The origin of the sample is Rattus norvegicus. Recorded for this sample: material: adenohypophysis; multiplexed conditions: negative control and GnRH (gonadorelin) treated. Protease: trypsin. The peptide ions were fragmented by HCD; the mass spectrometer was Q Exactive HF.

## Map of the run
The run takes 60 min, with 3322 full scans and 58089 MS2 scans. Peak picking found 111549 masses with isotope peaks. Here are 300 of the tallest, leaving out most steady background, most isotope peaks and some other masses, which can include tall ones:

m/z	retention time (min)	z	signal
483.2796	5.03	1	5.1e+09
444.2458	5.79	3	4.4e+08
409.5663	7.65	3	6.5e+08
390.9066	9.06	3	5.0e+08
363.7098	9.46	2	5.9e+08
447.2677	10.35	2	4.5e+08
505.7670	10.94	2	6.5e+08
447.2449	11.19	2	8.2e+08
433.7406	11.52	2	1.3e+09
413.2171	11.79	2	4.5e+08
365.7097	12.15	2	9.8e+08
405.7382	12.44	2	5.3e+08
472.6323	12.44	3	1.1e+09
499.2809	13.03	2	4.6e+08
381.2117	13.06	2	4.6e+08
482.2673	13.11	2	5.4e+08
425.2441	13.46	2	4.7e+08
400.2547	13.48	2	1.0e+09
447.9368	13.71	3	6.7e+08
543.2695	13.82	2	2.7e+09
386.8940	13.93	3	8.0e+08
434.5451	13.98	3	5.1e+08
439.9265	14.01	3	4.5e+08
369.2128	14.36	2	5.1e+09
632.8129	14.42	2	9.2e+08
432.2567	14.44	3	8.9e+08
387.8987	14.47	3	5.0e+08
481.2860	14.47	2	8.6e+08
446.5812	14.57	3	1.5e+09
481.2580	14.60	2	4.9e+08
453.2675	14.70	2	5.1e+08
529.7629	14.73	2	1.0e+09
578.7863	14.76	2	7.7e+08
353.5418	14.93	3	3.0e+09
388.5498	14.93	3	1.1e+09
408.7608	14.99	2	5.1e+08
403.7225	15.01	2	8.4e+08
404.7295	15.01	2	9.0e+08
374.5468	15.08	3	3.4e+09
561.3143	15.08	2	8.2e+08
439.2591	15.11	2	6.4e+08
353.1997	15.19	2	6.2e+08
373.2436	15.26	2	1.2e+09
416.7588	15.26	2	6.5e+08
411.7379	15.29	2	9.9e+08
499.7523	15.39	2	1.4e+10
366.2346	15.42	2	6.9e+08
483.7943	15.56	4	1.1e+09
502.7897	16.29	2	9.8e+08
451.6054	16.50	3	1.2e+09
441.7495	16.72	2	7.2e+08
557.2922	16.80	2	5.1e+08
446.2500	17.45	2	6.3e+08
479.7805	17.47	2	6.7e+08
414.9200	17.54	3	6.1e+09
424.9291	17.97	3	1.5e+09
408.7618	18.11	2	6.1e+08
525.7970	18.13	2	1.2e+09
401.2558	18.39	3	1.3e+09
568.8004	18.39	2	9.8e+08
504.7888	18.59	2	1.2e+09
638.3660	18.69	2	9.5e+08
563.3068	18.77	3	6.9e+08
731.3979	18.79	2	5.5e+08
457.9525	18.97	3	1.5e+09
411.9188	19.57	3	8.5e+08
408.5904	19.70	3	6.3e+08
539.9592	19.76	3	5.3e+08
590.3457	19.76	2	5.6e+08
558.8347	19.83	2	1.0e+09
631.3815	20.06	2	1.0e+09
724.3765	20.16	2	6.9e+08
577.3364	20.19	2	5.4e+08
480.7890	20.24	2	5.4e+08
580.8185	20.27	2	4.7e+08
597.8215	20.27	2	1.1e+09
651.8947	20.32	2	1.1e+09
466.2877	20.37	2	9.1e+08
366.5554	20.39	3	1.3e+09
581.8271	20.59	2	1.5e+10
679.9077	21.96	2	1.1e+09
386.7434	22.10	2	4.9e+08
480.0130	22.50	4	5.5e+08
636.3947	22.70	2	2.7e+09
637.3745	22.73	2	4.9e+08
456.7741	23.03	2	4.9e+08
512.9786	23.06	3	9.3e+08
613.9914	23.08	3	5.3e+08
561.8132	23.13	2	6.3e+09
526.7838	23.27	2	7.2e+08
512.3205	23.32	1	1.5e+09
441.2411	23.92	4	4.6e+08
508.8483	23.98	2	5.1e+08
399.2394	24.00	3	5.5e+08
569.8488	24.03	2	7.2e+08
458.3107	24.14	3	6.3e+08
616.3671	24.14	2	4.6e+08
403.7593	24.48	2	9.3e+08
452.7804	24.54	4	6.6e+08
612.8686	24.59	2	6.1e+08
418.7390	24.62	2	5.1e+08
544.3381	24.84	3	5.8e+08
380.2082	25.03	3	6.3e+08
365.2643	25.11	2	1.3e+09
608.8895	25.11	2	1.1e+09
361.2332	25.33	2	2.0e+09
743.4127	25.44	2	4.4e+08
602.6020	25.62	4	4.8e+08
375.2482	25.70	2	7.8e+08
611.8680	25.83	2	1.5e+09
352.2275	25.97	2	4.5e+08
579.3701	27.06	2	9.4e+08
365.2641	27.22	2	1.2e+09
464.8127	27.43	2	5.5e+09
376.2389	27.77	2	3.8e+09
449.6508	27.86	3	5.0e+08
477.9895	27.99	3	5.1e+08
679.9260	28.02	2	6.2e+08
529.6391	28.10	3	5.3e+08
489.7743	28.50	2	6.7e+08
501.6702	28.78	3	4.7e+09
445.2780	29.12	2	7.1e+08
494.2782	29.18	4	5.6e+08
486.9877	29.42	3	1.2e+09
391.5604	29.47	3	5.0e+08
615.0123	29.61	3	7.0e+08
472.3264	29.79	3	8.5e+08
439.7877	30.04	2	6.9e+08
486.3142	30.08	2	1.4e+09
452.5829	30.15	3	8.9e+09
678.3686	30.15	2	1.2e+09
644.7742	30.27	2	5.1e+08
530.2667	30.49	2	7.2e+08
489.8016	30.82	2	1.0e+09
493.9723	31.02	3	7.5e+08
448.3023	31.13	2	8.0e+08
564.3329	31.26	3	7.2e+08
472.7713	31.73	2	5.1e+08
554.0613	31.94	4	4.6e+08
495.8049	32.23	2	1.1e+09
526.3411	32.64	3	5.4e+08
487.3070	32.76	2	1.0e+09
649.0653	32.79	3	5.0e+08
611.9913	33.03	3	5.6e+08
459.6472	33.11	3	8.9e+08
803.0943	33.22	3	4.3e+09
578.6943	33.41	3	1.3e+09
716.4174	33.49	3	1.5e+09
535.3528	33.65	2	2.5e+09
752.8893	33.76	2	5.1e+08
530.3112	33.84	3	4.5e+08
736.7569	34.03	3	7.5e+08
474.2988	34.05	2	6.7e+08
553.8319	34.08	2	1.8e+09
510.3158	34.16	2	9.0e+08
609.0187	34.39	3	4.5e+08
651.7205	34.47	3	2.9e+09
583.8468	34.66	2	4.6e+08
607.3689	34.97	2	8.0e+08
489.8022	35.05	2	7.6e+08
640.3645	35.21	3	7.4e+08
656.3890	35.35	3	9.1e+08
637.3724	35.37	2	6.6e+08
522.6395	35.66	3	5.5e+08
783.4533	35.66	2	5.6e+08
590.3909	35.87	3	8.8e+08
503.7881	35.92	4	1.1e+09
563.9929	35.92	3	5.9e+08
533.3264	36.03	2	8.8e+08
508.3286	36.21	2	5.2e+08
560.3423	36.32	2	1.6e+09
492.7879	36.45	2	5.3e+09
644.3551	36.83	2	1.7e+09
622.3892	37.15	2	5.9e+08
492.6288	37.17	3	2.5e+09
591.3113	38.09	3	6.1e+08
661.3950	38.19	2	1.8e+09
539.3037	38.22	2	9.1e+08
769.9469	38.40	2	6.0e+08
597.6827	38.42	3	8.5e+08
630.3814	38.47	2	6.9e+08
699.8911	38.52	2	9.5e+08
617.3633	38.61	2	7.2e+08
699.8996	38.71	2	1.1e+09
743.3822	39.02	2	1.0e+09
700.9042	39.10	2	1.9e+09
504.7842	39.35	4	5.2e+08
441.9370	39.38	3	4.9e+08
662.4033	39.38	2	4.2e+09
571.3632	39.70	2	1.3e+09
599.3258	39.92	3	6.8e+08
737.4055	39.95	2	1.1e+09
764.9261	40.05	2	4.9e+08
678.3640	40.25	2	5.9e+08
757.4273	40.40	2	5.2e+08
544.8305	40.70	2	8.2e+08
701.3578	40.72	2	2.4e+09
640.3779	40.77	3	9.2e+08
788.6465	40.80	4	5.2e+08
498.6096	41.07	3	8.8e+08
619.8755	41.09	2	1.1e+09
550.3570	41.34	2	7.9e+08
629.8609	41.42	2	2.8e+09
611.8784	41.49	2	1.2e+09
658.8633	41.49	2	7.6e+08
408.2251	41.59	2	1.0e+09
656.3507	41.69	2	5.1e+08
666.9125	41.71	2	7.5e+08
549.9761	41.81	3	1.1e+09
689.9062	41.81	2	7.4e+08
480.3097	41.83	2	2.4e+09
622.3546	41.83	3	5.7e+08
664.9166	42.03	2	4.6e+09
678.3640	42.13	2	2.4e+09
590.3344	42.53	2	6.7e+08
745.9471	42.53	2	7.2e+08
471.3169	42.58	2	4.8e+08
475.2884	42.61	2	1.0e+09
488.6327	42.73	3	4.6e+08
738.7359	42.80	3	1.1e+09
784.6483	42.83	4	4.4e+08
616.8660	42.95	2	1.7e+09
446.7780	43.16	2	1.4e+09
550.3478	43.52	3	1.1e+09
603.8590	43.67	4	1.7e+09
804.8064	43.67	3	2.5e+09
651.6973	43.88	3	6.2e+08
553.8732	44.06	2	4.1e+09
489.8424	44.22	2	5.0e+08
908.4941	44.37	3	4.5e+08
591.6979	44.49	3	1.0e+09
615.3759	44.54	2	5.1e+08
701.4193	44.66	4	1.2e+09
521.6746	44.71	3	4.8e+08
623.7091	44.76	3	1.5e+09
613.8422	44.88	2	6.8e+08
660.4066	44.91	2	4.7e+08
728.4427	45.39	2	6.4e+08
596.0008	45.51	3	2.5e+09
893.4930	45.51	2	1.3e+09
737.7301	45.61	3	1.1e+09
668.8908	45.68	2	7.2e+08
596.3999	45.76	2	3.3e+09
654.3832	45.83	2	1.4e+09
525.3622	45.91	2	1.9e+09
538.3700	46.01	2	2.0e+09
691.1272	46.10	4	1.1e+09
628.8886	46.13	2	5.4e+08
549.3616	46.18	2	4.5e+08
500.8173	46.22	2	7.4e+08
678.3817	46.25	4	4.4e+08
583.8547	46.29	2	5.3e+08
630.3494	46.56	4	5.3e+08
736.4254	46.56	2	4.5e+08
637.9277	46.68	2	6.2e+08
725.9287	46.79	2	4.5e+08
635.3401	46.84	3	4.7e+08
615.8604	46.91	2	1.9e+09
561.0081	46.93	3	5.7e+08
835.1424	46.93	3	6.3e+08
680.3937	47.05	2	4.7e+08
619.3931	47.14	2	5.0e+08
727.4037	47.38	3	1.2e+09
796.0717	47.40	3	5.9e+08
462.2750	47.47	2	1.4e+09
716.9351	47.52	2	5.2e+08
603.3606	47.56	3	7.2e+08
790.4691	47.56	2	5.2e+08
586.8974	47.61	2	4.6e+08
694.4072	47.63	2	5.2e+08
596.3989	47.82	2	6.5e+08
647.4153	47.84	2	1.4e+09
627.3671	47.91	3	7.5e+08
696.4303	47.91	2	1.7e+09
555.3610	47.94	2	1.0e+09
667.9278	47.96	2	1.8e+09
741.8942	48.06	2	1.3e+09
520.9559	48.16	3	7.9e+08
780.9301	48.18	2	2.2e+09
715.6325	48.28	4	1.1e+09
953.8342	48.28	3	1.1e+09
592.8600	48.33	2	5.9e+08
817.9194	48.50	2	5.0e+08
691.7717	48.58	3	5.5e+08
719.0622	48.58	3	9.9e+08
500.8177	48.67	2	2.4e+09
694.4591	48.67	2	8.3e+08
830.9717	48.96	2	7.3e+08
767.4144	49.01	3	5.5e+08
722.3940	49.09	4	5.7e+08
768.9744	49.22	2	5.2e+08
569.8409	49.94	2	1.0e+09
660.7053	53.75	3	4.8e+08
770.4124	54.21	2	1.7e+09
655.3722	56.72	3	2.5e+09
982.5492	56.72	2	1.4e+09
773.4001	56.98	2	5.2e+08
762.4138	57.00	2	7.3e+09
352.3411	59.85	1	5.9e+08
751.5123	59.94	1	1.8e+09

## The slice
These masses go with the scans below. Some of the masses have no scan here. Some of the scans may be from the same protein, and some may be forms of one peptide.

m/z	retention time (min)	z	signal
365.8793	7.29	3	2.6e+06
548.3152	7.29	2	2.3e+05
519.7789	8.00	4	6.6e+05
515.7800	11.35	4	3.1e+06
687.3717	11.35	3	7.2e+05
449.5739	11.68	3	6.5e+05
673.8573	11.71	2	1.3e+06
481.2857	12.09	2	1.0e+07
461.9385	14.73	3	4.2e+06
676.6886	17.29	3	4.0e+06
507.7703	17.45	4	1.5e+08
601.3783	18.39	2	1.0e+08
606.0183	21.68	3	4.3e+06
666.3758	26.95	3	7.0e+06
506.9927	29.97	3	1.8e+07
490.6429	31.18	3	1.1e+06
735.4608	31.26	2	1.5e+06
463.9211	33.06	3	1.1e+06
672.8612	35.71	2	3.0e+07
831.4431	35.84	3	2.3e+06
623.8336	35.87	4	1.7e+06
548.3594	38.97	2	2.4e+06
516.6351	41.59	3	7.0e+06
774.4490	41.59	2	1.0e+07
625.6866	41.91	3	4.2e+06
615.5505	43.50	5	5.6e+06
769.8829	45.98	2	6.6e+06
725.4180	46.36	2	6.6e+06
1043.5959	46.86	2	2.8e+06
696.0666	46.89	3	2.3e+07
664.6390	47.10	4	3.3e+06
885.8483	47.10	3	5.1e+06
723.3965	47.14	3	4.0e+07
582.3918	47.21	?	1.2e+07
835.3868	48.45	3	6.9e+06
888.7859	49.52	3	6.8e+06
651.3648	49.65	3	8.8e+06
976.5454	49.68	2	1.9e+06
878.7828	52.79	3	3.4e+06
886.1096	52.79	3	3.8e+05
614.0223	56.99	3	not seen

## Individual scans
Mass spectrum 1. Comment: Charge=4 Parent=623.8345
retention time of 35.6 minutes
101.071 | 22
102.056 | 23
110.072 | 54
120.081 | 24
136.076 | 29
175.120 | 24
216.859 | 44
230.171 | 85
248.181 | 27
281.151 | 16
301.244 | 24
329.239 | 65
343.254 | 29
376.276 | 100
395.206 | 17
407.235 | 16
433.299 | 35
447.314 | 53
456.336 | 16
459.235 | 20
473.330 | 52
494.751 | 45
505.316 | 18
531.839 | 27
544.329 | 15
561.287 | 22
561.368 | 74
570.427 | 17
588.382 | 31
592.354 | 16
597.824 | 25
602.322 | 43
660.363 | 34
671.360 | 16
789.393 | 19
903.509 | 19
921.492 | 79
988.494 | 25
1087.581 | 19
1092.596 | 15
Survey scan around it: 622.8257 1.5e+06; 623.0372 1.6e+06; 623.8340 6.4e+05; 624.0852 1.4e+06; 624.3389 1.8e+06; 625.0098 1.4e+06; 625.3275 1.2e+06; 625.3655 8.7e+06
Peptide: (tmt)-SPM(ox)VEQAVQTSSVDNLNAK(tmt)
Conf.: highly likely
Alternatives: none in contention
Fragment matches: y1 +K(tmt) 376.276, y2 +A 447.314, y6 903.509, b3 +(tmt)-SPM(ox) 561.287, b4 +V 660.363, b5 +E 789.393, b7 +QA 988.494, b8 +V 1087.581, y3-NH3 544.329, Q immonium 101.071, E immonium 102.056, cleaved tag 230.171

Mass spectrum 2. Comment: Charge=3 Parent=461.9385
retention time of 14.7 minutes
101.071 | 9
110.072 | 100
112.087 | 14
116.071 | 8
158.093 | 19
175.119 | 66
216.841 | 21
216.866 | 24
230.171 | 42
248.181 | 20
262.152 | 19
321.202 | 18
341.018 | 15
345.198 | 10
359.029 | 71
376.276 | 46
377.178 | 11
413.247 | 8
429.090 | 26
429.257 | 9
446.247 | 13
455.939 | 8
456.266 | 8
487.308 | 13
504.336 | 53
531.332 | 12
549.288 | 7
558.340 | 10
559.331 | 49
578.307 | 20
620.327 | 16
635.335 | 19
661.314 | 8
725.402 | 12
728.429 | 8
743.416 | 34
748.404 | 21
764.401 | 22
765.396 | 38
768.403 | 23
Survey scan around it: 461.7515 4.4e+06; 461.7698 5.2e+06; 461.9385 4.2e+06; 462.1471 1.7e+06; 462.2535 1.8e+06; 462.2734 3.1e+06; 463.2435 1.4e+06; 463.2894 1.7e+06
Peptide: (tmt)-ESLPSHQK(tmt)
Conf.: almost certain
Alternatives: none in contention
Fragment matches: y1 +K(tmt) 376.276, y2 +Q 504.336, y3^2+ +H 321.202, y4 +S 728.429, y5^2+ +P 413.247, b2 +(tmt)-ES 446.247, b3 +L 559.331, b5 +PS 743.416, y2-NH3 487.308, b5-H2O 725.402, a3 531.332, p-H2O^3+ 455.939, p-NH3^3+ 456.266, Q immonium 101.071, H immonium 110.072, cleaved tag 230.171

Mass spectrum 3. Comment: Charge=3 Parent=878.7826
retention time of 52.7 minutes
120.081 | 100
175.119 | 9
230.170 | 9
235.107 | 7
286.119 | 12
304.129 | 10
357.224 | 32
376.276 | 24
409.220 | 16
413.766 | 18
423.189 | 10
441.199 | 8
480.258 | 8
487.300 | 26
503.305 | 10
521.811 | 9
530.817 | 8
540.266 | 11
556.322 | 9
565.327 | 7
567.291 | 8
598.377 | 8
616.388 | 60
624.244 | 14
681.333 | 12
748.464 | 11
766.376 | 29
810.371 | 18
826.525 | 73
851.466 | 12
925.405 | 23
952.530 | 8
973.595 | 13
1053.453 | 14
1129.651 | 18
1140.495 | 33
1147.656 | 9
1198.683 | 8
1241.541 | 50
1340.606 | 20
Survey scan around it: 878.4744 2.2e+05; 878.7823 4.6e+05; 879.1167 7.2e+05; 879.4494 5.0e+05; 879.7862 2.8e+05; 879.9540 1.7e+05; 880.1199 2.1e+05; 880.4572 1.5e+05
Peptide: (tmt)-SVSLPIFSSFVTSQDENSASFR
Conf.: almost certain
Alternatives: none in contention
Fragment matches: y1 +R 175.119, y3 +SF 409.220, y4 +A 480.258, y5 +S 567.291, y6 +N 681.333, y7 +E 810.371, y8 +D 925.405, y9 +Q 1053.453, y10 +S 1140.495, y11 +T 1241.541, y12 +V 1340.606, b3 +(tmt)-SVS 503.305, b4 +L 616.388, b6 +PI 826.525, b7 +F 973.595, b9 +SS 1147.656, b4-H2O 598.377, b9-H2O 1129.651, int FS 235.107, F immonium 120.081, cleaved tag 230.170

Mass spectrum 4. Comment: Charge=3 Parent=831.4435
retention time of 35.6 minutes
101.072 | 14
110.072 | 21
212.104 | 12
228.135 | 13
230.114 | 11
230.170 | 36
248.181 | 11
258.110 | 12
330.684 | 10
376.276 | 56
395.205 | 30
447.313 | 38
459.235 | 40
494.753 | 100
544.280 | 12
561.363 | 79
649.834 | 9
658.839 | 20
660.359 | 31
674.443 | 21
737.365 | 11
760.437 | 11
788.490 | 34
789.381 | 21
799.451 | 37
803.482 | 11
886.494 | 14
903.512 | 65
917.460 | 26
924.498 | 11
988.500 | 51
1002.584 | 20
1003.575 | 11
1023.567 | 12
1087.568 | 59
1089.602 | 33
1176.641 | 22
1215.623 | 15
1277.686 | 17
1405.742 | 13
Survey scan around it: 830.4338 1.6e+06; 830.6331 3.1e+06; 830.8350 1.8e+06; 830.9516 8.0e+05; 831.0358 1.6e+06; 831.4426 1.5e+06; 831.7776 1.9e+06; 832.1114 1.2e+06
Same neutral mass as scan 1, in a different charge state and at about the same time. Shared peaks include that scan's b4, b7, b8, y1, y2 and y6.
Peptide: (tmt)-SPM(ox)VEQAVQTSSVDNLNAK(tmt)
Conf.: almost certain
Alternatives: none in contention
Fragment matches: y1 +K(tmt) 376.276, y2 +A 447.313, y3 +N 561.363, y4 +L 674.443, y5 +N 788.490, y6 +D 903.512, y7 +V 1002.584, y8 +S 1089.602, y9 +S 1176.641, y10 +T 1277.686, y11 +Q 1405.742, b4 660.359, b6 +EQ 917.460, b7 +A 988.500, b8 +V 1087.568, b9 +Q 1215.623, y6-NH3 886.494, b7-CH4SO 924.498, b8-CH4SO 1023.567, int QT-H2O 212.104, int VQ 228.135, int QT 230.114, int EQ 258.110, Q immonium 101.072, cleaved tag 230.170

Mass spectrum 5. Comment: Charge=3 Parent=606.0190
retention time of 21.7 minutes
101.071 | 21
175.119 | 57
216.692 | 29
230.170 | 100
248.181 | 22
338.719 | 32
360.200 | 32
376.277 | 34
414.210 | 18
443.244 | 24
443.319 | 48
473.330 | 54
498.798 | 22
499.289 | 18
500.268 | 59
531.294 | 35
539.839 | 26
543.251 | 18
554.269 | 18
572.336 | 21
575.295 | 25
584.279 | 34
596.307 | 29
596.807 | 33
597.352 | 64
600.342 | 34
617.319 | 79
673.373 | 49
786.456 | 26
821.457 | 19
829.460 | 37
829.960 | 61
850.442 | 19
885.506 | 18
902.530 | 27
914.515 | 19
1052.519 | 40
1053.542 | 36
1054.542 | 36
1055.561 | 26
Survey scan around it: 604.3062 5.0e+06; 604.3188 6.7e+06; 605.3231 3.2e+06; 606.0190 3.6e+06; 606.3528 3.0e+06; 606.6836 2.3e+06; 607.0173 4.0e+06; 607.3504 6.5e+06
Peptide: (tmt)-NTVELQPESGK(tmt)R
Conf.: highly likely
Alternatives: none in contention
Fragment matches: y1 +R 175.119, y4^2+ +SGK(tmt) 338.719, y6 +PE 902.530, y8^2+ +LQ 572.336, b4 673.373, b5 +L 786.456, b6 +Q 914.515, b11^2+ 821.457, y6-NH3 885.506, p-NH3^3+ 600.342, Q immonium 101.071, cleaved tag 230.170

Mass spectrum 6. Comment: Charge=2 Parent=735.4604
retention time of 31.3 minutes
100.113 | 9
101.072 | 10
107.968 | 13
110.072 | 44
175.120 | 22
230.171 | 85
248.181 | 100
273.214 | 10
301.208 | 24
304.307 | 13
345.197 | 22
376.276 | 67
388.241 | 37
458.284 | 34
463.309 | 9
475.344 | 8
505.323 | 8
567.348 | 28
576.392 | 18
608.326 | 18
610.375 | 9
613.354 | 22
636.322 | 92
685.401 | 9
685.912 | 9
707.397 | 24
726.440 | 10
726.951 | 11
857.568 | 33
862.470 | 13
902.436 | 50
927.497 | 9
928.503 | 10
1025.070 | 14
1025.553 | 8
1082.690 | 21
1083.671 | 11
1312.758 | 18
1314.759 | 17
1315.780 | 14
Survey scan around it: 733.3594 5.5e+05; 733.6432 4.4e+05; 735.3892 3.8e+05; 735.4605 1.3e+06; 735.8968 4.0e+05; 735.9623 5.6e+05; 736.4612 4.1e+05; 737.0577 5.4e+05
Peptide: (tmt)-ASPQPALTVK(tmt)
Conf.: almost certain
Alternatives: none in contention
Fragment matches: y1 +K(tmt) 376.276, y2 +V 475.344, y3 +T 576.392, y6 +PAL 857.568, y8 +PQ 1082.690, b1 +(tmt)-A 301.208, b2 +S 388.241, b4 +PQ 613.354, a1 273.214, p-NH3^2+ 726.951, Q immonium 101.072, cleaved tag 230.171

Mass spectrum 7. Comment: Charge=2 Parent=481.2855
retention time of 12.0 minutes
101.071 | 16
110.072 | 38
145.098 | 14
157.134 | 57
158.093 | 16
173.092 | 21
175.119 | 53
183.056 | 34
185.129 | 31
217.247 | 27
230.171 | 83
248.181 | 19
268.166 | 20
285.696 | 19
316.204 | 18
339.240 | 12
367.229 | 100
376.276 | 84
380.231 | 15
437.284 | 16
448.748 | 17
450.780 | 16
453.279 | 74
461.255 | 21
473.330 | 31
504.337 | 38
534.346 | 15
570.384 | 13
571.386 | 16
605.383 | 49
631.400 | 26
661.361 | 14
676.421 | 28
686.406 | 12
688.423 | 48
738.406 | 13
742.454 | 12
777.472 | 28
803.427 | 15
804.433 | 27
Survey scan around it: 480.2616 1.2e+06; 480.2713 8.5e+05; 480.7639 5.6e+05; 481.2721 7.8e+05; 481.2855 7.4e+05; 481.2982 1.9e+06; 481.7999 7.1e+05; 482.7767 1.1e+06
Peptide: (tmt)-ASIGQTR
Conf.: highly likely
Alternatives: none in contention
Fragment matches: y1 +R 175.119, y4 +GQT 461.255, y6 +SI 661.361, b5 686.406, y1-NH3 158.093, a3 473.330, Q immonium 101.071, cleaved tag 230.171

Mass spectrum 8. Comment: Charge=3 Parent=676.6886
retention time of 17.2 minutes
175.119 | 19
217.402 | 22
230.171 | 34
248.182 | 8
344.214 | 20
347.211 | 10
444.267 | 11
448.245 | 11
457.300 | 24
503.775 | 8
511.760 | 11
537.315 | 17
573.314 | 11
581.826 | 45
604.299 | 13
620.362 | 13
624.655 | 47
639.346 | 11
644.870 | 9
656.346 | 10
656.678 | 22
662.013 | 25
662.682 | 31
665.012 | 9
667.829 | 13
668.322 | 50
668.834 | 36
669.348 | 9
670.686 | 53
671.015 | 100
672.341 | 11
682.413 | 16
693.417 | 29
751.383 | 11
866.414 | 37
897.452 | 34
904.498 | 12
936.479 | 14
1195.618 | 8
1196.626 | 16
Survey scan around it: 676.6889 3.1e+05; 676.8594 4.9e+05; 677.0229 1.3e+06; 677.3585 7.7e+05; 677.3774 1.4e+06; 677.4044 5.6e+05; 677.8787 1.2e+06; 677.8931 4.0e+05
Peptide: (tmt)-SFGTEDRPTDRPAPPR
Conf.: highly likely
Alternatives: none in contention
Fragment matches: y1 +R 175.119, y5 537.315, y6 +R 693.417, y6^2+ 347.211, y9^2+ +PTD 503.775, y10^2+ +R 581.826, y11^2+ +D 639.346, b5 751.383, b6 +D 866.414, b7^2+ +R 511.760, b10^2+ +PTD 668.322, y10-NH3^2+ 573.314, p-H2O^3+ 670.686, p-NH3^3+ 671.015, cleaved tag 230.171

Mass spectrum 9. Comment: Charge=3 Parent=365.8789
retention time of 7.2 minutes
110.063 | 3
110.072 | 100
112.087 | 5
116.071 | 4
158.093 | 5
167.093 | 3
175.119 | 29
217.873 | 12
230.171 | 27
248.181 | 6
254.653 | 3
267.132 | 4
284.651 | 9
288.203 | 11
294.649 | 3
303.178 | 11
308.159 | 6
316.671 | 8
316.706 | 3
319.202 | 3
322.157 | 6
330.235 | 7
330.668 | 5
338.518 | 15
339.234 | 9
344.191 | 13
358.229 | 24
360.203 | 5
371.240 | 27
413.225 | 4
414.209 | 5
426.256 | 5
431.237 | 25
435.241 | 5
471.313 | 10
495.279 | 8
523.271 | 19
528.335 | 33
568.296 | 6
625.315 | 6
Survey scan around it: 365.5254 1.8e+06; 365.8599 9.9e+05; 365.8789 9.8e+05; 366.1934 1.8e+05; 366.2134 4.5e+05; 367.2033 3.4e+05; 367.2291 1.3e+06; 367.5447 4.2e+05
Peptide: (tmt)-GALGHQQR
Conf.: almost certain
Alternatives: none in contention
Fragment matches: y1 +R 175.119, y2 +Q 303.178, y3 +Q 431.237, y4 +H 568.296, y4^2+ 284.651, y5 +G 625.315, b2 +(tmt)-GA 358.229, b3 +L 471.313, b4 +G 528.335, y1-NH3 158.093, y3-H2O 413.225, y3-NH3 414.209, a2 330.235, p-NH3^3+ 360.203, H immonium 110.072, R-NH3 immonium 112.087, cleaved tag 230.171

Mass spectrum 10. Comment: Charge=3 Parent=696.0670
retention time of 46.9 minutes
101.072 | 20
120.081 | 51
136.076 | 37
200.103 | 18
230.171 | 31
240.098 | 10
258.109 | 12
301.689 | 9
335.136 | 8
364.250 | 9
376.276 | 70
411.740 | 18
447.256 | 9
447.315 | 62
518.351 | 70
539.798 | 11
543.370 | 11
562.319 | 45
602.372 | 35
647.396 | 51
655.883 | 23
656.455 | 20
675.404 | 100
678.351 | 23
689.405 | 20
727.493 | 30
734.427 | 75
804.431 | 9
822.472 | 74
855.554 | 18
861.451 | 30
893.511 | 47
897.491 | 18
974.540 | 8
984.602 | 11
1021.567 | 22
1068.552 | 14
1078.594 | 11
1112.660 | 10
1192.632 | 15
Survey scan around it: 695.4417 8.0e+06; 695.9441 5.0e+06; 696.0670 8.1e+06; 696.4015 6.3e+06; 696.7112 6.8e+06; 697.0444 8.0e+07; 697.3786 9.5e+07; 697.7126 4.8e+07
Peptide: (tmt)-ILSLAQEQIGDSPEK(tmt)
Conf.: almost certain
Alternatives: none in contention
Fragment matches: y1 +K(tmt) 376.276, y3 +PE 602.372, y3^2+ 301.689, y4 +S 689.405, y5 +D 804.431, y6 +G 861.451, y7 +I 974.540, b3 +(tmt)-ILS 543.370, b4 +L 656.455, b5 +A 727.493, b6 +Q 855.554, b7 +E 984.602, b8 +Q 1112.660, Q immonium 101.072, cleaved tag 230.171
Probable co-eluting peptide: (tmt)-FNALFAQGNYSEAAK(tmt) (3+, m/z 697.04): y2 447.315, y3 518.351, b3 562.319, y4 647.396, b4 675.404, y5 734.427, b5 822.472, b6 893.511, y6 897.491, b7 1021.567, y8 1068.552, b8 1078.594, b9 1192.632

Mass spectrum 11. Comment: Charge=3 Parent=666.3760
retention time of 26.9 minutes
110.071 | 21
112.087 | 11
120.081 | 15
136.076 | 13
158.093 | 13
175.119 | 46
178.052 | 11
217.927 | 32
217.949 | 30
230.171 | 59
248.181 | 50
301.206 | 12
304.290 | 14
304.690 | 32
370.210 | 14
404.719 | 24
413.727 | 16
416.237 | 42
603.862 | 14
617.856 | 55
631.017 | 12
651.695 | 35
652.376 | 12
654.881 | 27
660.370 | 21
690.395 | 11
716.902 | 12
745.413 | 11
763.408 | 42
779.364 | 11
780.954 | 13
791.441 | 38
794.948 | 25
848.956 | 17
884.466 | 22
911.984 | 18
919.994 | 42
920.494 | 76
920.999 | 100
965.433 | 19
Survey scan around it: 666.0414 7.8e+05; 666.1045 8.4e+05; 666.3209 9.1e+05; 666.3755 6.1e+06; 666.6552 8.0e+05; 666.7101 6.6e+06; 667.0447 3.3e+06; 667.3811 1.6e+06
Peptide: (tmt)-ADTTTGTK(tmt)PTGVFSR
Conf.: almost certain
Alternatives: none in contention
Fragment matches: y1 +R 175.119, y7 763.408, y11^2+ 690.395, y13^2+ +TT 791.441, y14^2+ +D 848.956, b1 +(tmt)-A 301.206, b2 +D 416.237, b8^2+ 617.856, b10^2+ +PT 716.902, b11^2+ +G 745.413, b12^2+ +V 794.948, y1-NH3 158.093, p-H2O^3+ 660.370, R-NH3 immonium 112.087, F immonium 120.081, cleaved tag 230.171

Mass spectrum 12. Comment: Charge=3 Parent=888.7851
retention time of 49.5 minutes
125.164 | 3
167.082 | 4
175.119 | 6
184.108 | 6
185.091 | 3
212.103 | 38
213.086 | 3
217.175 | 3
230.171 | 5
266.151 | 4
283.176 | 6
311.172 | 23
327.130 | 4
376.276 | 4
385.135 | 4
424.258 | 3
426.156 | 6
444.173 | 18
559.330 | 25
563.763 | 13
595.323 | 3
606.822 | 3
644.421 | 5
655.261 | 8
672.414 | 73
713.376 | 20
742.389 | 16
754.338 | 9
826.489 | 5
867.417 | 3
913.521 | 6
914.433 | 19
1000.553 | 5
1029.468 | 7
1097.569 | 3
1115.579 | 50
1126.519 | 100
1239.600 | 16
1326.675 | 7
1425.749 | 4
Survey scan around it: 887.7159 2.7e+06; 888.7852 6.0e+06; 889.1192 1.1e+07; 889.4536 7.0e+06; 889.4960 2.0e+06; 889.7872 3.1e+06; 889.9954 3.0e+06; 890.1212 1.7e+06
Peptide: (tmt)-SLEIPGSSDPNVIPDGDFSSFVR
Conf.: almost certain
Alternatives: none in contention
Fragment matches: y1 +R 175.119, y5 595.323, y6 +F 742.389, y8 +GD 914.433, y9 +D 1029.468, y10 +P 1126.519, y10^2+ 563.763, y11 +I 1239.600, b3 +(tmt)-SLE 559.330, b4 +I 672.414, b6 +PG 826.489, b7 +S 913.521, b8 +S 1000.553, b9 +D 1115.579, b11 +PN 1326.675, b12 +V 1425.749, y16-H2O^2+ 867.417, b9-H2O 1097.569, a4 644.421, int PN-CO 184.108, int DP-CO 185.091, int PN 212.103, int DP 213.086, int PNV 311.172, int DPN 327.130, int PDGD 385.135, int PNVI 424.258, int PGSSD 444.173, cleaved tag 230.171

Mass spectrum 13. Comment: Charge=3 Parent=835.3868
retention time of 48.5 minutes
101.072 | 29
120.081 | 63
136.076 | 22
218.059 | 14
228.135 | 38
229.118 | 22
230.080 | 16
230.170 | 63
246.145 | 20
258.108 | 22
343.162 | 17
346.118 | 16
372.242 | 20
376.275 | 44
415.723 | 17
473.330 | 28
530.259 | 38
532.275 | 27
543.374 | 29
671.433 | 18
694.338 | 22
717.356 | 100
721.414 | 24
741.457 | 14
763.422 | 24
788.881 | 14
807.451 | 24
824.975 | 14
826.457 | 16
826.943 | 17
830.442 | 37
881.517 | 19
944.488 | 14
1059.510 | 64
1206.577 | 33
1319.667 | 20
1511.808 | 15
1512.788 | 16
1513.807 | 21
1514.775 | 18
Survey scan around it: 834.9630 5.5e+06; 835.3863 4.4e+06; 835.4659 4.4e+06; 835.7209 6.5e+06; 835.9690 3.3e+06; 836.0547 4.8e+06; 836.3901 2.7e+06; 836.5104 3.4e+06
Peptide: (tmt)-AAC(cam)GQLNDFLQEYSSQGC(cam)QV
Conf.: highly likely
Alternatives: none in contention
Fragment matches: y2 +QV 246.145, b2 +(tmt)-AA 372.242, b3 +C(cam) 532.275, b5 +GQ 717.356, b6 +L 830.442, b7 +N 944.488, b8 +D 1059.510, b9 +F 1206.577, b10 +L 1319.667, y2-H2O 228.135, y2-NH3 229.118, int C(cam)G 218.059, int QE 258.108, int LND 343.162, int C(cam)GQ 346.118, Q immonium 101.072, F immonium 120.081, Y immonium 136.076, cleaved tag 230.170

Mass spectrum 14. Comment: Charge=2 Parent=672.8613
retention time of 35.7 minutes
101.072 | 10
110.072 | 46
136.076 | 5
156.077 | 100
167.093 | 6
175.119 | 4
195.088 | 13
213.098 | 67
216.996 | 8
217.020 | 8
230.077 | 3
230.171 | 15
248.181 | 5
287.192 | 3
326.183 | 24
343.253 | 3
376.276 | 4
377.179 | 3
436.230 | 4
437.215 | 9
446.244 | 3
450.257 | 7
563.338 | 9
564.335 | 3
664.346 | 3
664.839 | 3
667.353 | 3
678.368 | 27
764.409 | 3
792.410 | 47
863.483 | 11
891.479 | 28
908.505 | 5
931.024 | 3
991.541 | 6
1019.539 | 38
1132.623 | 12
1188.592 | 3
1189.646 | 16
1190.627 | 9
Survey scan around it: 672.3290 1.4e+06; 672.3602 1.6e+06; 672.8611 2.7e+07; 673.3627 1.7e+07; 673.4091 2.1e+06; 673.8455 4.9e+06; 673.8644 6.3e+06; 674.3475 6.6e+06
Peptide: (tmt)-GYLDNVQLGH
Conf.: almost certain
Alternatives: none in contention
Fragment matches: y1 +H 156.077, y2 +G 213.098, y3 +L 326.183, y6 +NVQ 667.353, b1 +(tmt)-G 287.192, b2 +Y 450.257, b3 +L 563.338, b4 +D 678.368, b5 +N 792.410, b6 +V 891.479, b7 +Q 1019.539, b8 +L 1132.623, b9 +G 1189.646, y2-H2O 195.088, y4-H2O 436.230, y4-NH3 437.215, a6 863.483, a7 991.541, p-NH3^2+ 664.346, int DN 230.077, Q immonium 101.072, H immonium 110.072, Y immonium 136.076, cleaved tag 230.171

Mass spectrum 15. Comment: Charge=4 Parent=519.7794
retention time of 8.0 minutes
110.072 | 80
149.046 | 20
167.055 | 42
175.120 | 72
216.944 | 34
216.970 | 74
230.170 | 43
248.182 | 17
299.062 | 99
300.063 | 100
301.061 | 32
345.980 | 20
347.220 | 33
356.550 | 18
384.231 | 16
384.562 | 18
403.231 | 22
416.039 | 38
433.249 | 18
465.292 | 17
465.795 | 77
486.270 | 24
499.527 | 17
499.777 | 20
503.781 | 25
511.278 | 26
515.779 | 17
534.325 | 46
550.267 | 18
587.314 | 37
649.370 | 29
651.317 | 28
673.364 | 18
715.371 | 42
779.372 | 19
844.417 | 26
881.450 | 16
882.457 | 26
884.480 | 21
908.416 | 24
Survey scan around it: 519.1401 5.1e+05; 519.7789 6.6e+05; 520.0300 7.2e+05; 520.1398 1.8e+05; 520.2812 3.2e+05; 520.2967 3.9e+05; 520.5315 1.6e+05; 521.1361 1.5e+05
Peptide: (tmt)-K(tmt)TQNHTEQTM(ox)VER
Conf.: almost certain
Alternatives: none in contention
Fragment matches: y1 +R 175.120, y3 +VE 403.231, y4 +M(ox) 550.267, y5 +T 651.317, y6 +Q 779.372, y7 +E 908.416, b4^2+ 465.795, b5^2+ +H 534.325, b5^3+ 356.550, b7^2+ +TE 649.370, b7^3+ 433.249, y4-CH4SO 486.270, y5-CH4SO 587.314, y6-CH4SO 715.371, y7-CH4SO 844.417, p-CH4SO^4+ 503.781, H immonium 110.072, cleaved tag 230.170

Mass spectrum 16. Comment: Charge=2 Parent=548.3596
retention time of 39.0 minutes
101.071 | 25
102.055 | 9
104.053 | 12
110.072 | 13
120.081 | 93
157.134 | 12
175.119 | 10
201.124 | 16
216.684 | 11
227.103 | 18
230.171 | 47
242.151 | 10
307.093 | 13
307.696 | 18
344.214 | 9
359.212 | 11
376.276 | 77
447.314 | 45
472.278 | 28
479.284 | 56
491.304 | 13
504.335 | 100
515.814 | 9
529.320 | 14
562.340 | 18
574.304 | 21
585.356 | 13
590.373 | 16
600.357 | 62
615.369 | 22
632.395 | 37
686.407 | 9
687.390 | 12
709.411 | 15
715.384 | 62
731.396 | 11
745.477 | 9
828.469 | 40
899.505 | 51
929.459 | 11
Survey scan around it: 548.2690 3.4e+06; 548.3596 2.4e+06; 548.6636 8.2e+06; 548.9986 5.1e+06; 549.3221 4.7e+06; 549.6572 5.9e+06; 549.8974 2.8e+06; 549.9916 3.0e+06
Peptide: (tmt)-TLVPAIPR
Conf.: about even
Alternatives: none in contention
Fragment matches: y1 +R 175.119, cleaved tag 230.171

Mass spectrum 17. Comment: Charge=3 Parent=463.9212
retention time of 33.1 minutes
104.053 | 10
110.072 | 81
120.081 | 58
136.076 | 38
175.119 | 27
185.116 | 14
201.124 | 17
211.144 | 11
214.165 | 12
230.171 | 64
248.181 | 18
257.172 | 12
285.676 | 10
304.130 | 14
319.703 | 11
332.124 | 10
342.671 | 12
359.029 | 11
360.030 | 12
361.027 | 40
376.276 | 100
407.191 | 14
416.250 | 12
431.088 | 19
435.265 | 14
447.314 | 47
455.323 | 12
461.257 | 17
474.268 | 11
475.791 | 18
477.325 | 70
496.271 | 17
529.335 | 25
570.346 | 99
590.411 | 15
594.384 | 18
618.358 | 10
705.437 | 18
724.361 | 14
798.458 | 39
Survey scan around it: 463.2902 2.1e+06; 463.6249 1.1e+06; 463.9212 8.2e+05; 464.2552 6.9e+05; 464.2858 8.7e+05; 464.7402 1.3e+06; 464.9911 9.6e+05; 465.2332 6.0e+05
Peptide: (tmt)-WIHSYIGER
Conf.: almost certain
Alternatives: none in contention
Fragment matches: y1 +R 175.119, y4 +IGE 474.268, y6 +SY 724.361, b1 +(tmt)-W 416.250, b2 +I 529.335, H immonium 110.072, Y immonium 136.076, cleaved tag 230.171

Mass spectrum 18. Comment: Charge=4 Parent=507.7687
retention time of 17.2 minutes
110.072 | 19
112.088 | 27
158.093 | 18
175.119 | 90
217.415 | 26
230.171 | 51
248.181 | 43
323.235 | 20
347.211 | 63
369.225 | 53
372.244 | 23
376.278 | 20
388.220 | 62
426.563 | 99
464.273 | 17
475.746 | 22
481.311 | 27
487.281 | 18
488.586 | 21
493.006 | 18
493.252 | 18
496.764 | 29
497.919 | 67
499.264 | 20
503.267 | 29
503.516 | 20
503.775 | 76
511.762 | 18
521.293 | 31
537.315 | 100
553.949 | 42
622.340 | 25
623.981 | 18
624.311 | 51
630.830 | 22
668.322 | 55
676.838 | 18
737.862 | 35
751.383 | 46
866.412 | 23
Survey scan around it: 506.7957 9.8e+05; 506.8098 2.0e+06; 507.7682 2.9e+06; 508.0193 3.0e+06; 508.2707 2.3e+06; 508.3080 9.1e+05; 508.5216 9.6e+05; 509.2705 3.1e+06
Same neutral mass as scan 8, at another charge and at about the same time. The peaks in common include that scan's b5, b6, b7^2+, b10^2+, y1, y5, y6^2+ and y9^2+.
Peptide: (tmt)-SFGTEDRPTDRPAPPR
Conf.: almost certain
Alternatives: none in contention
Fragment matches: y1 +R 175.119, y3 +PP 369.225, y5 +PA 537.315, y6^2+ +R 347.211, y9^2+ +PTD 503.775, y10^3+ +R 388.220, y11^3+ +D 426.563, b2 +(tmt)-SF 464.273, b3 +G 521.293, b4 +T 622.340, b5 +E 751.383, b6 +D 866.412, b7^2+ +R 511.762, b10^2+ +PTD 668.322, b11^3+ +R 497.919, b13^3+ +PA 553.949, y1-NH3 158.093, y11-NH3^2+ 630.830, b11-NH3^2+ 737.862, p-NH3^4+ 503.516, R-NH3 immonium 112.088, cleaved tag 230.171

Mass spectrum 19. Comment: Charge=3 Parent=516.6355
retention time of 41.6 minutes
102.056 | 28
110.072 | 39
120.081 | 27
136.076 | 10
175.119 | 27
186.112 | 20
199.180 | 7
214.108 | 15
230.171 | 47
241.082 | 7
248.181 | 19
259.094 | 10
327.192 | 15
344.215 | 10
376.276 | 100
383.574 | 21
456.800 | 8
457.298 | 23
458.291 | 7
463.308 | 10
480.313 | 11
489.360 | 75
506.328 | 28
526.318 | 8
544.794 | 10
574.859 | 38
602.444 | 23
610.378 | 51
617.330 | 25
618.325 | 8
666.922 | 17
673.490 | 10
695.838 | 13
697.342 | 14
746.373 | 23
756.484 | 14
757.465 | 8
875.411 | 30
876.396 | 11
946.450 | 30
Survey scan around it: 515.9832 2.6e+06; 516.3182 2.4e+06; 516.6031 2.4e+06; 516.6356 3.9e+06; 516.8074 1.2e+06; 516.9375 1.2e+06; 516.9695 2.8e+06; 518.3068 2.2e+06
Peptide: (tmt)-NLC(cam)EEALLK(tmt)
Conf.: almost certain
Alternatives: none in contention
Fragment matches: y1 +K(tmt) 376.276, y2 +L 489.360, y3 +L 602.444, b1 +(tmt)-N 344.215, b2 +L 457.298, b3 +C(cam) 617.330, b4 +E 746.373, b5 +E 875.411, b6 +A 946.450, E immonium 102.056, cleaved tag 230.171

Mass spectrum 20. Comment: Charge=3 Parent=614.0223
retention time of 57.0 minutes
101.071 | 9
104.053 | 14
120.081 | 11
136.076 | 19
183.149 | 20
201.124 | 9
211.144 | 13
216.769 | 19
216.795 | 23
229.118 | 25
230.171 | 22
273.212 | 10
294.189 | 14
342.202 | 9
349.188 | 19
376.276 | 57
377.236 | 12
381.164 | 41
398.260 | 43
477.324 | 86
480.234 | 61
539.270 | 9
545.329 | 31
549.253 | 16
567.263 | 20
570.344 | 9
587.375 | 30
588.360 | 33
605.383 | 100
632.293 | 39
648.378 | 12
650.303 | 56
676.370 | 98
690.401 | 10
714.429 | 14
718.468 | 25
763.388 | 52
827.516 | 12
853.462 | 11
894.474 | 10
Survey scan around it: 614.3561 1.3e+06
Peptide: none found

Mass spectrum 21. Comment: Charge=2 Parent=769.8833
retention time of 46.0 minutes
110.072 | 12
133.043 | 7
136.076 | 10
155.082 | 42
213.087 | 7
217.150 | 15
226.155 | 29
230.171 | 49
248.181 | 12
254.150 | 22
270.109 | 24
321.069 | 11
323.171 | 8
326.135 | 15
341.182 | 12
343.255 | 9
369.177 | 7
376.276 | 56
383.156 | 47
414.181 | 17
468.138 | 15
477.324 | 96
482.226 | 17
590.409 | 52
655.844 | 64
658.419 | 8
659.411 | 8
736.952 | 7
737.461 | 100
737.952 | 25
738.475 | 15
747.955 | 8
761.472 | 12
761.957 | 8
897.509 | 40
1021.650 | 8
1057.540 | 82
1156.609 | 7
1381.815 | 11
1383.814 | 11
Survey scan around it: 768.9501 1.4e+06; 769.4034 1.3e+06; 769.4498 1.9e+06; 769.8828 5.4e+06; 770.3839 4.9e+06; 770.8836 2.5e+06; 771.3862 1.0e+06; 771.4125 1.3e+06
Peptide: (ac)-ADPGVC(cam)C(cam)FITK(tmt)
Conf.: almost certain
Alternatives: none in contention
Fragment matches: y1 +K(tmt) 376.276, y2 +T 477.324, y3 +I 590.409, y5 +C(cam)F 897.509, y6 +C(cam) 1057.540, y7 +V 1156.609, y9^2+ +PG 655.844, b3 +(ac)-ADP 326.135, b4 +G 383.156, b5 +V 482.226, int PG 155.082, int DP 213.087, int PGV 254.150, int DPG 270.109, int C(cam)C(cam) 321.069, int DPGV 369.177, int PGVC(cam) 414.181, int C(cam)C(cam)F 468.138, C(cam) immonium 133.043, cleaved tag 230.171

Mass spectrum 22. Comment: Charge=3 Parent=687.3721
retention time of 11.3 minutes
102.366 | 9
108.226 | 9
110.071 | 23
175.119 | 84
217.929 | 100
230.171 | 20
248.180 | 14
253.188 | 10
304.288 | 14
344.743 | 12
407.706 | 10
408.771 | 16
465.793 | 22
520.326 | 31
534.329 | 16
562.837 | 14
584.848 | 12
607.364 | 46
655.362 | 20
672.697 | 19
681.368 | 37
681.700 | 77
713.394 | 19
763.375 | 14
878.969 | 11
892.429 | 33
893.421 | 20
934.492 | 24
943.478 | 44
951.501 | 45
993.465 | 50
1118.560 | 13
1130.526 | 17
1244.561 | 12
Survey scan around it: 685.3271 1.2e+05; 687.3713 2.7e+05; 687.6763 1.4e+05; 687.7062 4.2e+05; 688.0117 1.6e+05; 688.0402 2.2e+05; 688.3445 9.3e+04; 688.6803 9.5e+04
Against scan 15, this peptide measures about 15.99 Da lighter. Recurring here: scan 15's b4^2+, b5^2+ and y1. Shifted by that mass: scan 15's y6 to 763.375, y7 to 892.429.
Peptide: (tmt)-K(tmt)TQNHTEQTMVER
Conf.: almost certain
Alternatives: none in contention
Fragment matches: y1 +R 175.119, y6 763.375, y7 +E 892.429, y8 +T 993.465, y9 +H 1130.526, y10 +N 1244.561, b2^2+ +(tmt)-K(tmt)T 344.743, b3^2+ +Q 408.771, b4^2+ +N 465.793, b5^2+ +H 534.329, b6^2+ +T 584.848, b8^2+ +EQ 713.394, b11^2+ +TMV 878.969, b12^2+ +E 943.478, b12-H2O^2+ 934.492, p-H2O^3+ 681.368, p-NH3^3+ 681.700, H immonium 110.071, cleaved tag 230.171

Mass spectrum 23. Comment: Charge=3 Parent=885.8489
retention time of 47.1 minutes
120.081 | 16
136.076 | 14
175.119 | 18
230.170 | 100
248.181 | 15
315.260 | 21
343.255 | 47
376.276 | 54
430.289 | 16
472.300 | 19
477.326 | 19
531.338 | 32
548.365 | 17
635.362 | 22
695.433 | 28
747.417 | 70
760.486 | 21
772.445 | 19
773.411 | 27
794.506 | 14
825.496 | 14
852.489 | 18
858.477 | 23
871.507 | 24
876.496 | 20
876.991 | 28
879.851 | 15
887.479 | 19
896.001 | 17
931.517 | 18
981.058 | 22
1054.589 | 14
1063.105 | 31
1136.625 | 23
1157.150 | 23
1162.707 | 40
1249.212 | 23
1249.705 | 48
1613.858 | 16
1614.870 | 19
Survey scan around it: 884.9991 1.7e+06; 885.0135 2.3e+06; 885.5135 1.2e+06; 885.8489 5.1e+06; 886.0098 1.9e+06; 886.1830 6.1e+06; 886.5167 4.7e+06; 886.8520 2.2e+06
Peptide: (tmt)-LSTPSYEEK(tmt)PLSAVFATK(tmt)
Conf.: almost certain
Alternatives: none in contention
Fragment matches: y1 +K(tmt) 376.276, y2 +T 477.326, y3 +A 548.365, y4 +F 695.433, y5 +V 794.506, y9 1162.707, y10^2+ +K(tmt) 760.486, y15^2+ 1063.105, y17^2+ +ST 1157.150, b1 +(tmt)-L 343.255, b2 +S 430.289, b3 +T 531.338, b9^2+ 747.417, b11^2+ +PL 852.489, b12^2+ +S 896.001, b13^2+ +A 931.517, b14^2+ +V 981.058, b15^2+ +F 1054.589, b12-NH3^2+ 887.479, a1 315.260, p-H2O^3+ 879.851, F immonium 120.081, Y immonium 136.076, cleaved tag 230.170

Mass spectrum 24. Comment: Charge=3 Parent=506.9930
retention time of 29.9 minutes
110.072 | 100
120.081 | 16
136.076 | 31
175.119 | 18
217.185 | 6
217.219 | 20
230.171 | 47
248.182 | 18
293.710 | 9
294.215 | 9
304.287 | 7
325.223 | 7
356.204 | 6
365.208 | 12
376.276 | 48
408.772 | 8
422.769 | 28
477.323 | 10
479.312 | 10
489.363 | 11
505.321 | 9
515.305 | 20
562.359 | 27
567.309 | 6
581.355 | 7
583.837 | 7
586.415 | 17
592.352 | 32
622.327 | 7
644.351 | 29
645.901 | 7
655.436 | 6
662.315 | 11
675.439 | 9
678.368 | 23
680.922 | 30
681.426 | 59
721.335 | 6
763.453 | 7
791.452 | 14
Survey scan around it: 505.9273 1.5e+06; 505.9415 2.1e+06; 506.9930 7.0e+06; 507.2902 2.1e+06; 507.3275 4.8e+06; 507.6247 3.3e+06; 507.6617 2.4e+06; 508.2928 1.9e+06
Peptide: (tmt)-K(tmt)AGEIWK(tmt)
Conf.: highly likely
Alternatives: none in contention
Fragment matches: y1 +K(tmt) 376.276, y2 +W 562.359, y3 +I 675.439, b1^2+ +(tmt)-K(tmt) 294.215, b4^2+ +AGE 422.769, b5^2+ +I 479.312, cleaved tag 230.171

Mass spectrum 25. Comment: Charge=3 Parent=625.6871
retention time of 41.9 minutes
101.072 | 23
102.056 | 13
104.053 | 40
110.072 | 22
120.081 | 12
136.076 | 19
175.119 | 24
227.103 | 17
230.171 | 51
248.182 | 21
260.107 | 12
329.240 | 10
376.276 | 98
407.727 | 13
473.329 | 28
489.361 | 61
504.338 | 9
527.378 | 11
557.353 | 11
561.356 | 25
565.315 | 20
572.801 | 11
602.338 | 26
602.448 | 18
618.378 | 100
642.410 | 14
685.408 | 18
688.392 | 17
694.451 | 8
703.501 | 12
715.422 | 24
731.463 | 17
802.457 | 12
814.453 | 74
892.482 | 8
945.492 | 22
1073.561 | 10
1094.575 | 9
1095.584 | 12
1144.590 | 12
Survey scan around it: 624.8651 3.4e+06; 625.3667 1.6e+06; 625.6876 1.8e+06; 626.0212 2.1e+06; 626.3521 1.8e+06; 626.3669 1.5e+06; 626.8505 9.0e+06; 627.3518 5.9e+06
Peptide: (tmt)-VIDQEMQAIGGQK(tmt)
Conf.: almost certain
Alternatives: none in contention
Fragment matches: y1 +K(tmt) 376.276, y2 +Q 504.338, y3 +G 561.356, y4 +G 618.378, y5 +I 731.463, b1 +(tmt)-V 329.240, b3 +ID 557.353, b4 +Q 685.408, b5 +E 814.453, b6 +M 945.492, b7 +Q 1073.561, b8 +A 1144.590, int MQ 260.107, Q immonium 101.072, E immonium 102.056, M immonium 104.053, cleaved tag 230.171

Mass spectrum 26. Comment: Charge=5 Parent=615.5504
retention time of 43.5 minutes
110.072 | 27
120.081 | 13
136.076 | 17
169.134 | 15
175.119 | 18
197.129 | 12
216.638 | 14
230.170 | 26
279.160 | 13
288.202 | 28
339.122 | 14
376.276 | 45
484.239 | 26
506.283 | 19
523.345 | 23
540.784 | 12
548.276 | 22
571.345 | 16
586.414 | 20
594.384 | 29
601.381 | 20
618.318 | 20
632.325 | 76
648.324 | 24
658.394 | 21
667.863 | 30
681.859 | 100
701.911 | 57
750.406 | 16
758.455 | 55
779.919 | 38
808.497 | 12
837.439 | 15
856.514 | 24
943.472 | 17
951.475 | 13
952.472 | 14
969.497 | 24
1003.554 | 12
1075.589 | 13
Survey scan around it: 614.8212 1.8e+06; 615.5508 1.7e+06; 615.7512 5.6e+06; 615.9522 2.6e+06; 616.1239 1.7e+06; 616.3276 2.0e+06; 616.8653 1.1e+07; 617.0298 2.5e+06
Peptide: unknown

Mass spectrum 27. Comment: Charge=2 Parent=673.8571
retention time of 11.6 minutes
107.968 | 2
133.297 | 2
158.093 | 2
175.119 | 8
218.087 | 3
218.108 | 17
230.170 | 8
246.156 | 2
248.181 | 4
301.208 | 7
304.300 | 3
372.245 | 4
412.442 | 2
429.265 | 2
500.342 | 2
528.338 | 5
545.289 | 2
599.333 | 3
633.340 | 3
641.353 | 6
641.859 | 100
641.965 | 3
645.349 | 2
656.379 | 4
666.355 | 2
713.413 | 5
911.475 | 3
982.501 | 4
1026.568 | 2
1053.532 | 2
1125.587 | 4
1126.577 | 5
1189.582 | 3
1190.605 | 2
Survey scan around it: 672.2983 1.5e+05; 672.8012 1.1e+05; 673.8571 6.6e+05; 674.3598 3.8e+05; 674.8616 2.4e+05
Peptide: (tmt)-AAGVQGPSQM(ox)R
Conf.: highly likely
Alternatives: none in contention
Fragment matches: y1 +R 175.119, b1 +(tmt)-A 301.208, b2 +A 372.245, b3 +G 429.265, b4 +V 528.338, b6 +QG 713.413, y1-NH3 158.093, y9-CH4SO 911.475, y10-CH4SO 982.501, a4 500.342, p-CH4SO^2+ 641.859, cleaved tag 230.170

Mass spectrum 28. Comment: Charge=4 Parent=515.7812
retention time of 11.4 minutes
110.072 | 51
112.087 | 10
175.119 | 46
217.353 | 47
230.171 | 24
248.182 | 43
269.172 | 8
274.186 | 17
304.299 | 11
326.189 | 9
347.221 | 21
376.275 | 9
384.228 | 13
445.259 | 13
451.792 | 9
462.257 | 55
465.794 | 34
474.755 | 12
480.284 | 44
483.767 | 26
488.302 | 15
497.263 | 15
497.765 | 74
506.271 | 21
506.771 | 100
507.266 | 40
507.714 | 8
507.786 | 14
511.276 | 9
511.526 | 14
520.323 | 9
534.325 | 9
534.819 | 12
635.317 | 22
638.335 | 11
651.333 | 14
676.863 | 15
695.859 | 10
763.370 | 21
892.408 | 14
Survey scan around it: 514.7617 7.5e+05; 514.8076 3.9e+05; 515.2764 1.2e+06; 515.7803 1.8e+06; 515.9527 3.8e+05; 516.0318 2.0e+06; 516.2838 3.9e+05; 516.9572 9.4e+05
Same neutral mass as scan 22, in a different charge state and at about the same time. Shared peaks include that scan's b4^2+, b5^2+, y1, y6 and y7.
Peptide: (tmt)-K(tmt)TQNHTEQTMVER
Conf.: almost certain
Alternatives: none in contention
Fragment matches: y1 +R 175.119, y5 635.317, y6 +Q 763.370, y7 +E 892.408, b4^2+ 465.794, b5^2+ +H 534.325, p-H2O^4+ 511.276, p-NH3^4+ 511.526, H immonium 110.072, R-NH3 immonium 112.087, cleaved tag 230.171

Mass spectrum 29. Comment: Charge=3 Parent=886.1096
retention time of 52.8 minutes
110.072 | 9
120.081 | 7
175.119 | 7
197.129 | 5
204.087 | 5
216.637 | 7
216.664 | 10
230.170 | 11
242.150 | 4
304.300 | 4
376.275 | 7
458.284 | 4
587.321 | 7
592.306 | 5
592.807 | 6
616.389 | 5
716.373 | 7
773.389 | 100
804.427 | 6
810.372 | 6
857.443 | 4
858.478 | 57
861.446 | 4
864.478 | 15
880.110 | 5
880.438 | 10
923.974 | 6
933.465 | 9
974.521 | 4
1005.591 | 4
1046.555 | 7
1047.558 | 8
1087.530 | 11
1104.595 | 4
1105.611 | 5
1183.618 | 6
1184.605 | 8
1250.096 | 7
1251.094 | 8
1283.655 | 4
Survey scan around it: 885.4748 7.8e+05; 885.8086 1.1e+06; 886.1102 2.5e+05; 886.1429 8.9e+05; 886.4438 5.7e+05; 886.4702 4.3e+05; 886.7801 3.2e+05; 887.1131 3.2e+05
Peptide: (tmt)-SVSLPIFSSFVTSQDENSASFR and a sodium ion in place of a proton (+21.982 Da), position not fixed by the fragments
Conf.: about even
Alternatives: none in contention
Fragment matches: y1 +R 175.119, y7 810.372, b4 616.389, p-H2O^3+ 880.110, p-NH3^3+ 880.438, F immonium 120.081, cleaved tag 230.170

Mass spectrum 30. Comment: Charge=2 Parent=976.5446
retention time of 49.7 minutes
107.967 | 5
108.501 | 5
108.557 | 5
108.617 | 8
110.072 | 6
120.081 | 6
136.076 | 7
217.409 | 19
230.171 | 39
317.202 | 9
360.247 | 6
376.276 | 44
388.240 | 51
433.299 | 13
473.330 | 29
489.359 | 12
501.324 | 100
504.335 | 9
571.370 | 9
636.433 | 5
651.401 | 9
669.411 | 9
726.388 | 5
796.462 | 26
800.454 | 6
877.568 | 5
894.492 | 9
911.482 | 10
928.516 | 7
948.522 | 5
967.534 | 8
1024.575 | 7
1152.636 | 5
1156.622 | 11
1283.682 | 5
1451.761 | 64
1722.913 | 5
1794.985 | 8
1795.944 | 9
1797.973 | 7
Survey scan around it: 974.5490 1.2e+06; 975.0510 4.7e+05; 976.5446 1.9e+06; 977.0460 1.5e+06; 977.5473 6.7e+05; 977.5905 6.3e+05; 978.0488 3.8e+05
Peptide: (tmt)-SAIPAMQLDC(cam)FIK(tmt)
Conf.: almost certain
Alternatives: none in contention
Fragment matches: y1 +K(tmt) 376.276, y2 +I 489.359, y3 +F 636.433, y4 +C(cam) 796.462, y5 +D 911.482, y6 +L 1024.575, y7 +Q 1152.636, y8 +M 1283.682, y10 +PA 1451.761, y10^2+ 726.388, b1 +(tmt)-S 317.202, b2 +A 388.240, b3 +I 501.324, b5 +PA 669.411, b6 +M 800.454, b7 +Q 928.516, b9 +LD 1156.622, b5-H2O 651.401, a2 360.247, a3 473.330, p-H2O^2+ 967.534, F immonium 120.081, cleaved tag 230.171

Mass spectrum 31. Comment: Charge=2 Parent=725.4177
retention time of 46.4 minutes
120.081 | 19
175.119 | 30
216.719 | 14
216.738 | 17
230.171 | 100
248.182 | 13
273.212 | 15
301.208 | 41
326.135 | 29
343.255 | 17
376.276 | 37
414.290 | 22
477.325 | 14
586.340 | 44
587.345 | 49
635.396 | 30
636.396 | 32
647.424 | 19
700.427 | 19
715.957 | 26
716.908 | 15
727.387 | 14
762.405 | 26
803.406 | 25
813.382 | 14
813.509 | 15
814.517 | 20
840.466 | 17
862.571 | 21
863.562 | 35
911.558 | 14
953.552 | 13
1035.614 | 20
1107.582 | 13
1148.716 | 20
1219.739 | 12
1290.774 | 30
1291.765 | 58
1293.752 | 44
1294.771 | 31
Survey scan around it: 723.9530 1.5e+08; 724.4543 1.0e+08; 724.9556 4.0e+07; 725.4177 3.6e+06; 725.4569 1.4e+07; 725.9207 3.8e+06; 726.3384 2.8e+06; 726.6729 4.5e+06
Peptide: (tmt)-LSSGNDFVLLR
Conf.: highly likely
Alternatives: none in contention
Fragment matches: y1 +R 175.119, y5 647.424, y10 1107.582, b1 +(tmt)-L 343.255, b6 803.406, p-NH3^2+ 716.908, F immonium 120.081, cleaved tag 230.171

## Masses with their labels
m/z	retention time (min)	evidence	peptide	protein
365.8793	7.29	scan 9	(tmt)-GALGHQQR	N4bp1
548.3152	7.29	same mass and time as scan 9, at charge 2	(tmt)-GALGHQQR	N4bp1
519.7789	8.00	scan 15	(tmt)-K(tmt)TQNHTEQTM(ox)VER	N4bp1
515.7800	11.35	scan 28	(tmt)-K(tmt)TQNHTEQTMVER	N4bp1
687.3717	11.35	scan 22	(tmt)-K(tmt)TQNHTEQTMVER	N4bp1
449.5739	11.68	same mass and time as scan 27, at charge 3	(tmt)-AAGVQGPSQM(ox)R	Zc3hav1
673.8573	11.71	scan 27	(tmt)-AAGVQGPSQM(ox)R	Zc3hav1
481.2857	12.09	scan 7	(tmt)-ASIGQTR	C4
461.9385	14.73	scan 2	(tmt)-ESLPSHQK(tmt)	N4bp1
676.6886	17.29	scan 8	(tmt)-SFGTEDRPTDRPAPPR	Lsm14b
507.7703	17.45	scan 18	(tmt)-SFGTEDRPTDRPAPPR	Lsm14b
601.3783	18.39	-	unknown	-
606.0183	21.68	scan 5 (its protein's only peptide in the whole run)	(tmt)-NTVELQPESGK(tmt)R	Ppm1g (rests on one peptide)
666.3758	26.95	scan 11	(tmt)-ADTTTGTK(tmt)PTGVFSR	Uncharacterized protein C19orf47 homolog (A0JPQ7)
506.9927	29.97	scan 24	(tmt)-K(tmt)AGEIWK(tmt)	Ssrp1
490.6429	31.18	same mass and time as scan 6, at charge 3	(tmt)-ASPQPALTVK(tmt)	Uncharacterized protein C19orf47 homolog (A0JPQ7)
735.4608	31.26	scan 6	(tmt)-ASPQPALTVK(tmt)	Uncharacterized protein C19orf47 homolog (A0JPQ7)
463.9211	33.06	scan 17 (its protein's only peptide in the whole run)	(tmt)-WIHSYIGER	Proc (rests on one peptide)
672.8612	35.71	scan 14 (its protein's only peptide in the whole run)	(tmt)-GYLDNVQLGH	Abcd3 (rests on one peptide)
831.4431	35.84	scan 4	(tmt)-SPM(ox)VEQAVQTSSVDNLNAK(tmt)	Lsm14b
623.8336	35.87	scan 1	(tmt)-SPM(ox)VEQAVQTSSVDNLNAK(tmt)	Lsm14b
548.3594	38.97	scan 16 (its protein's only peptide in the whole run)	(tmt)-TLVPAIPR (uncertain)	Ulk1, if the peptide is right (rests on one peptide)
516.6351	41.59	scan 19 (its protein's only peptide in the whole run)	(tmt)-NLC(cam)EEALLK(tmt)	Armc1 (rests on one peptide)
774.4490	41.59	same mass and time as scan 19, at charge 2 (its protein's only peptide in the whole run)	(tmt)-NLC(cam)EEALLK(tmt)	Armc1 (rests on one peptide)
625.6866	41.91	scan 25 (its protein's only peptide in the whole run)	(tmt)-VIDQEMQAIGGQK(tmt)	Pars2 (rests on one peptide)
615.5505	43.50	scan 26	unknown	-
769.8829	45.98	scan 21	(ac)-ADPGVC(cam)C(cam)FITK(tmt)	Zc3hav1
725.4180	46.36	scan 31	(tmt)-LSSGNDFVLLR	C4
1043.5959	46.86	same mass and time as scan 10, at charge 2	(tmt)-ILSLAQEQIGDSPEK(tmt)	C4
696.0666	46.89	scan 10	(tmt)-ILSLAQEQIGDSPEK(tmt)	C4
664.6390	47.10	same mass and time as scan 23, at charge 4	(tmt)-LSTPSYEEK(tmt)PLSAVFATK(tmt)	Zc3hav1
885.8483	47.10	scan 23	(tmt)-LSTPSYEEK(tmt)PLSAVFATK(tmt)	Zc3hav1
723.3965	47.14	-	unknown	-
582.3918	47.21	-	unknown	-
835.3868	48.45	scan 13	(tmt)-AAC(cam)GQLNDFLQEYSSQGC(cam)QV	C4
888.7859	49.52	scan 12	(tmt)-SLEIPGSSDPNVIPDGDFSSFVR	C4
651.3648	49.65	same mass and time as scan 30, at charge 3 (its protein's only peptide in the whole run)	(tmt)-SAIPAMQLDC(cam)FIK(tmt)	Pef1 (rests on one peptide)
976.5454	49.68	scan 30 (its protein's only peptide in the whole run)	(tmt)-SAIPAMQLDC(cam)FIK(tmt)	Pef1 (rests on one peptide)
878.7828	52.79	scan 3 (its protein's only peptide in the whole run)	(tmt)-SVSLPIFSSFVTSQDENSASFR	Rsl1d1 (rests on one peptide)
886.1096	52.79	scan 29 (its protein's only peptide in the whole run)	(tmt)-SVSLPIFSSFVTSQDENSASFR plus a sodium ion in place of a proton (+21.982 Da), site not determined (only a guess)	Rsl1d1, if the peptide is right (rests on one peptide)
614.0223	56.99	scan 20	unknown	-

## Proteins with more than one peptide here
- Scans 1, 4, 8 and 18: 2 peptides of LSM family member 14B (Lsm14b, A0A0G2JZY0). These scans cover residues 138-153 and 286-304 of its 517 residues.
- Scans 2, 9, 15, 22 and 28: 3 peptides of NEDD4-binding protein 1 (N4bp1, D3ZT79). These scans cover residues 145-152, 429-441 and 507-514 of its 893 residues.
- Scans 6 and 11: 2 peptides of Uncharacterized protein C19orf47 homolog (A0JPQ7). These scans cover residues 240-254 and 295-304 of its 397 residues.
- Scans 7, 10, 12, 13 and 31: 5 peptides of Complement C4 (C4, P08649). These scans cover residues 74-84, 952-974, 1080-1094, 1652-1658 and 1718-1737 of its 1737 residues.
- Scans 21, 23 and 27: 3 peptides of Zinc finger CCCH-type antiviral protein 1 (Zc3hav1, Q8K3Y6). These scans cover residues 2-12, 313-323 and 666-683 of its 776 residues.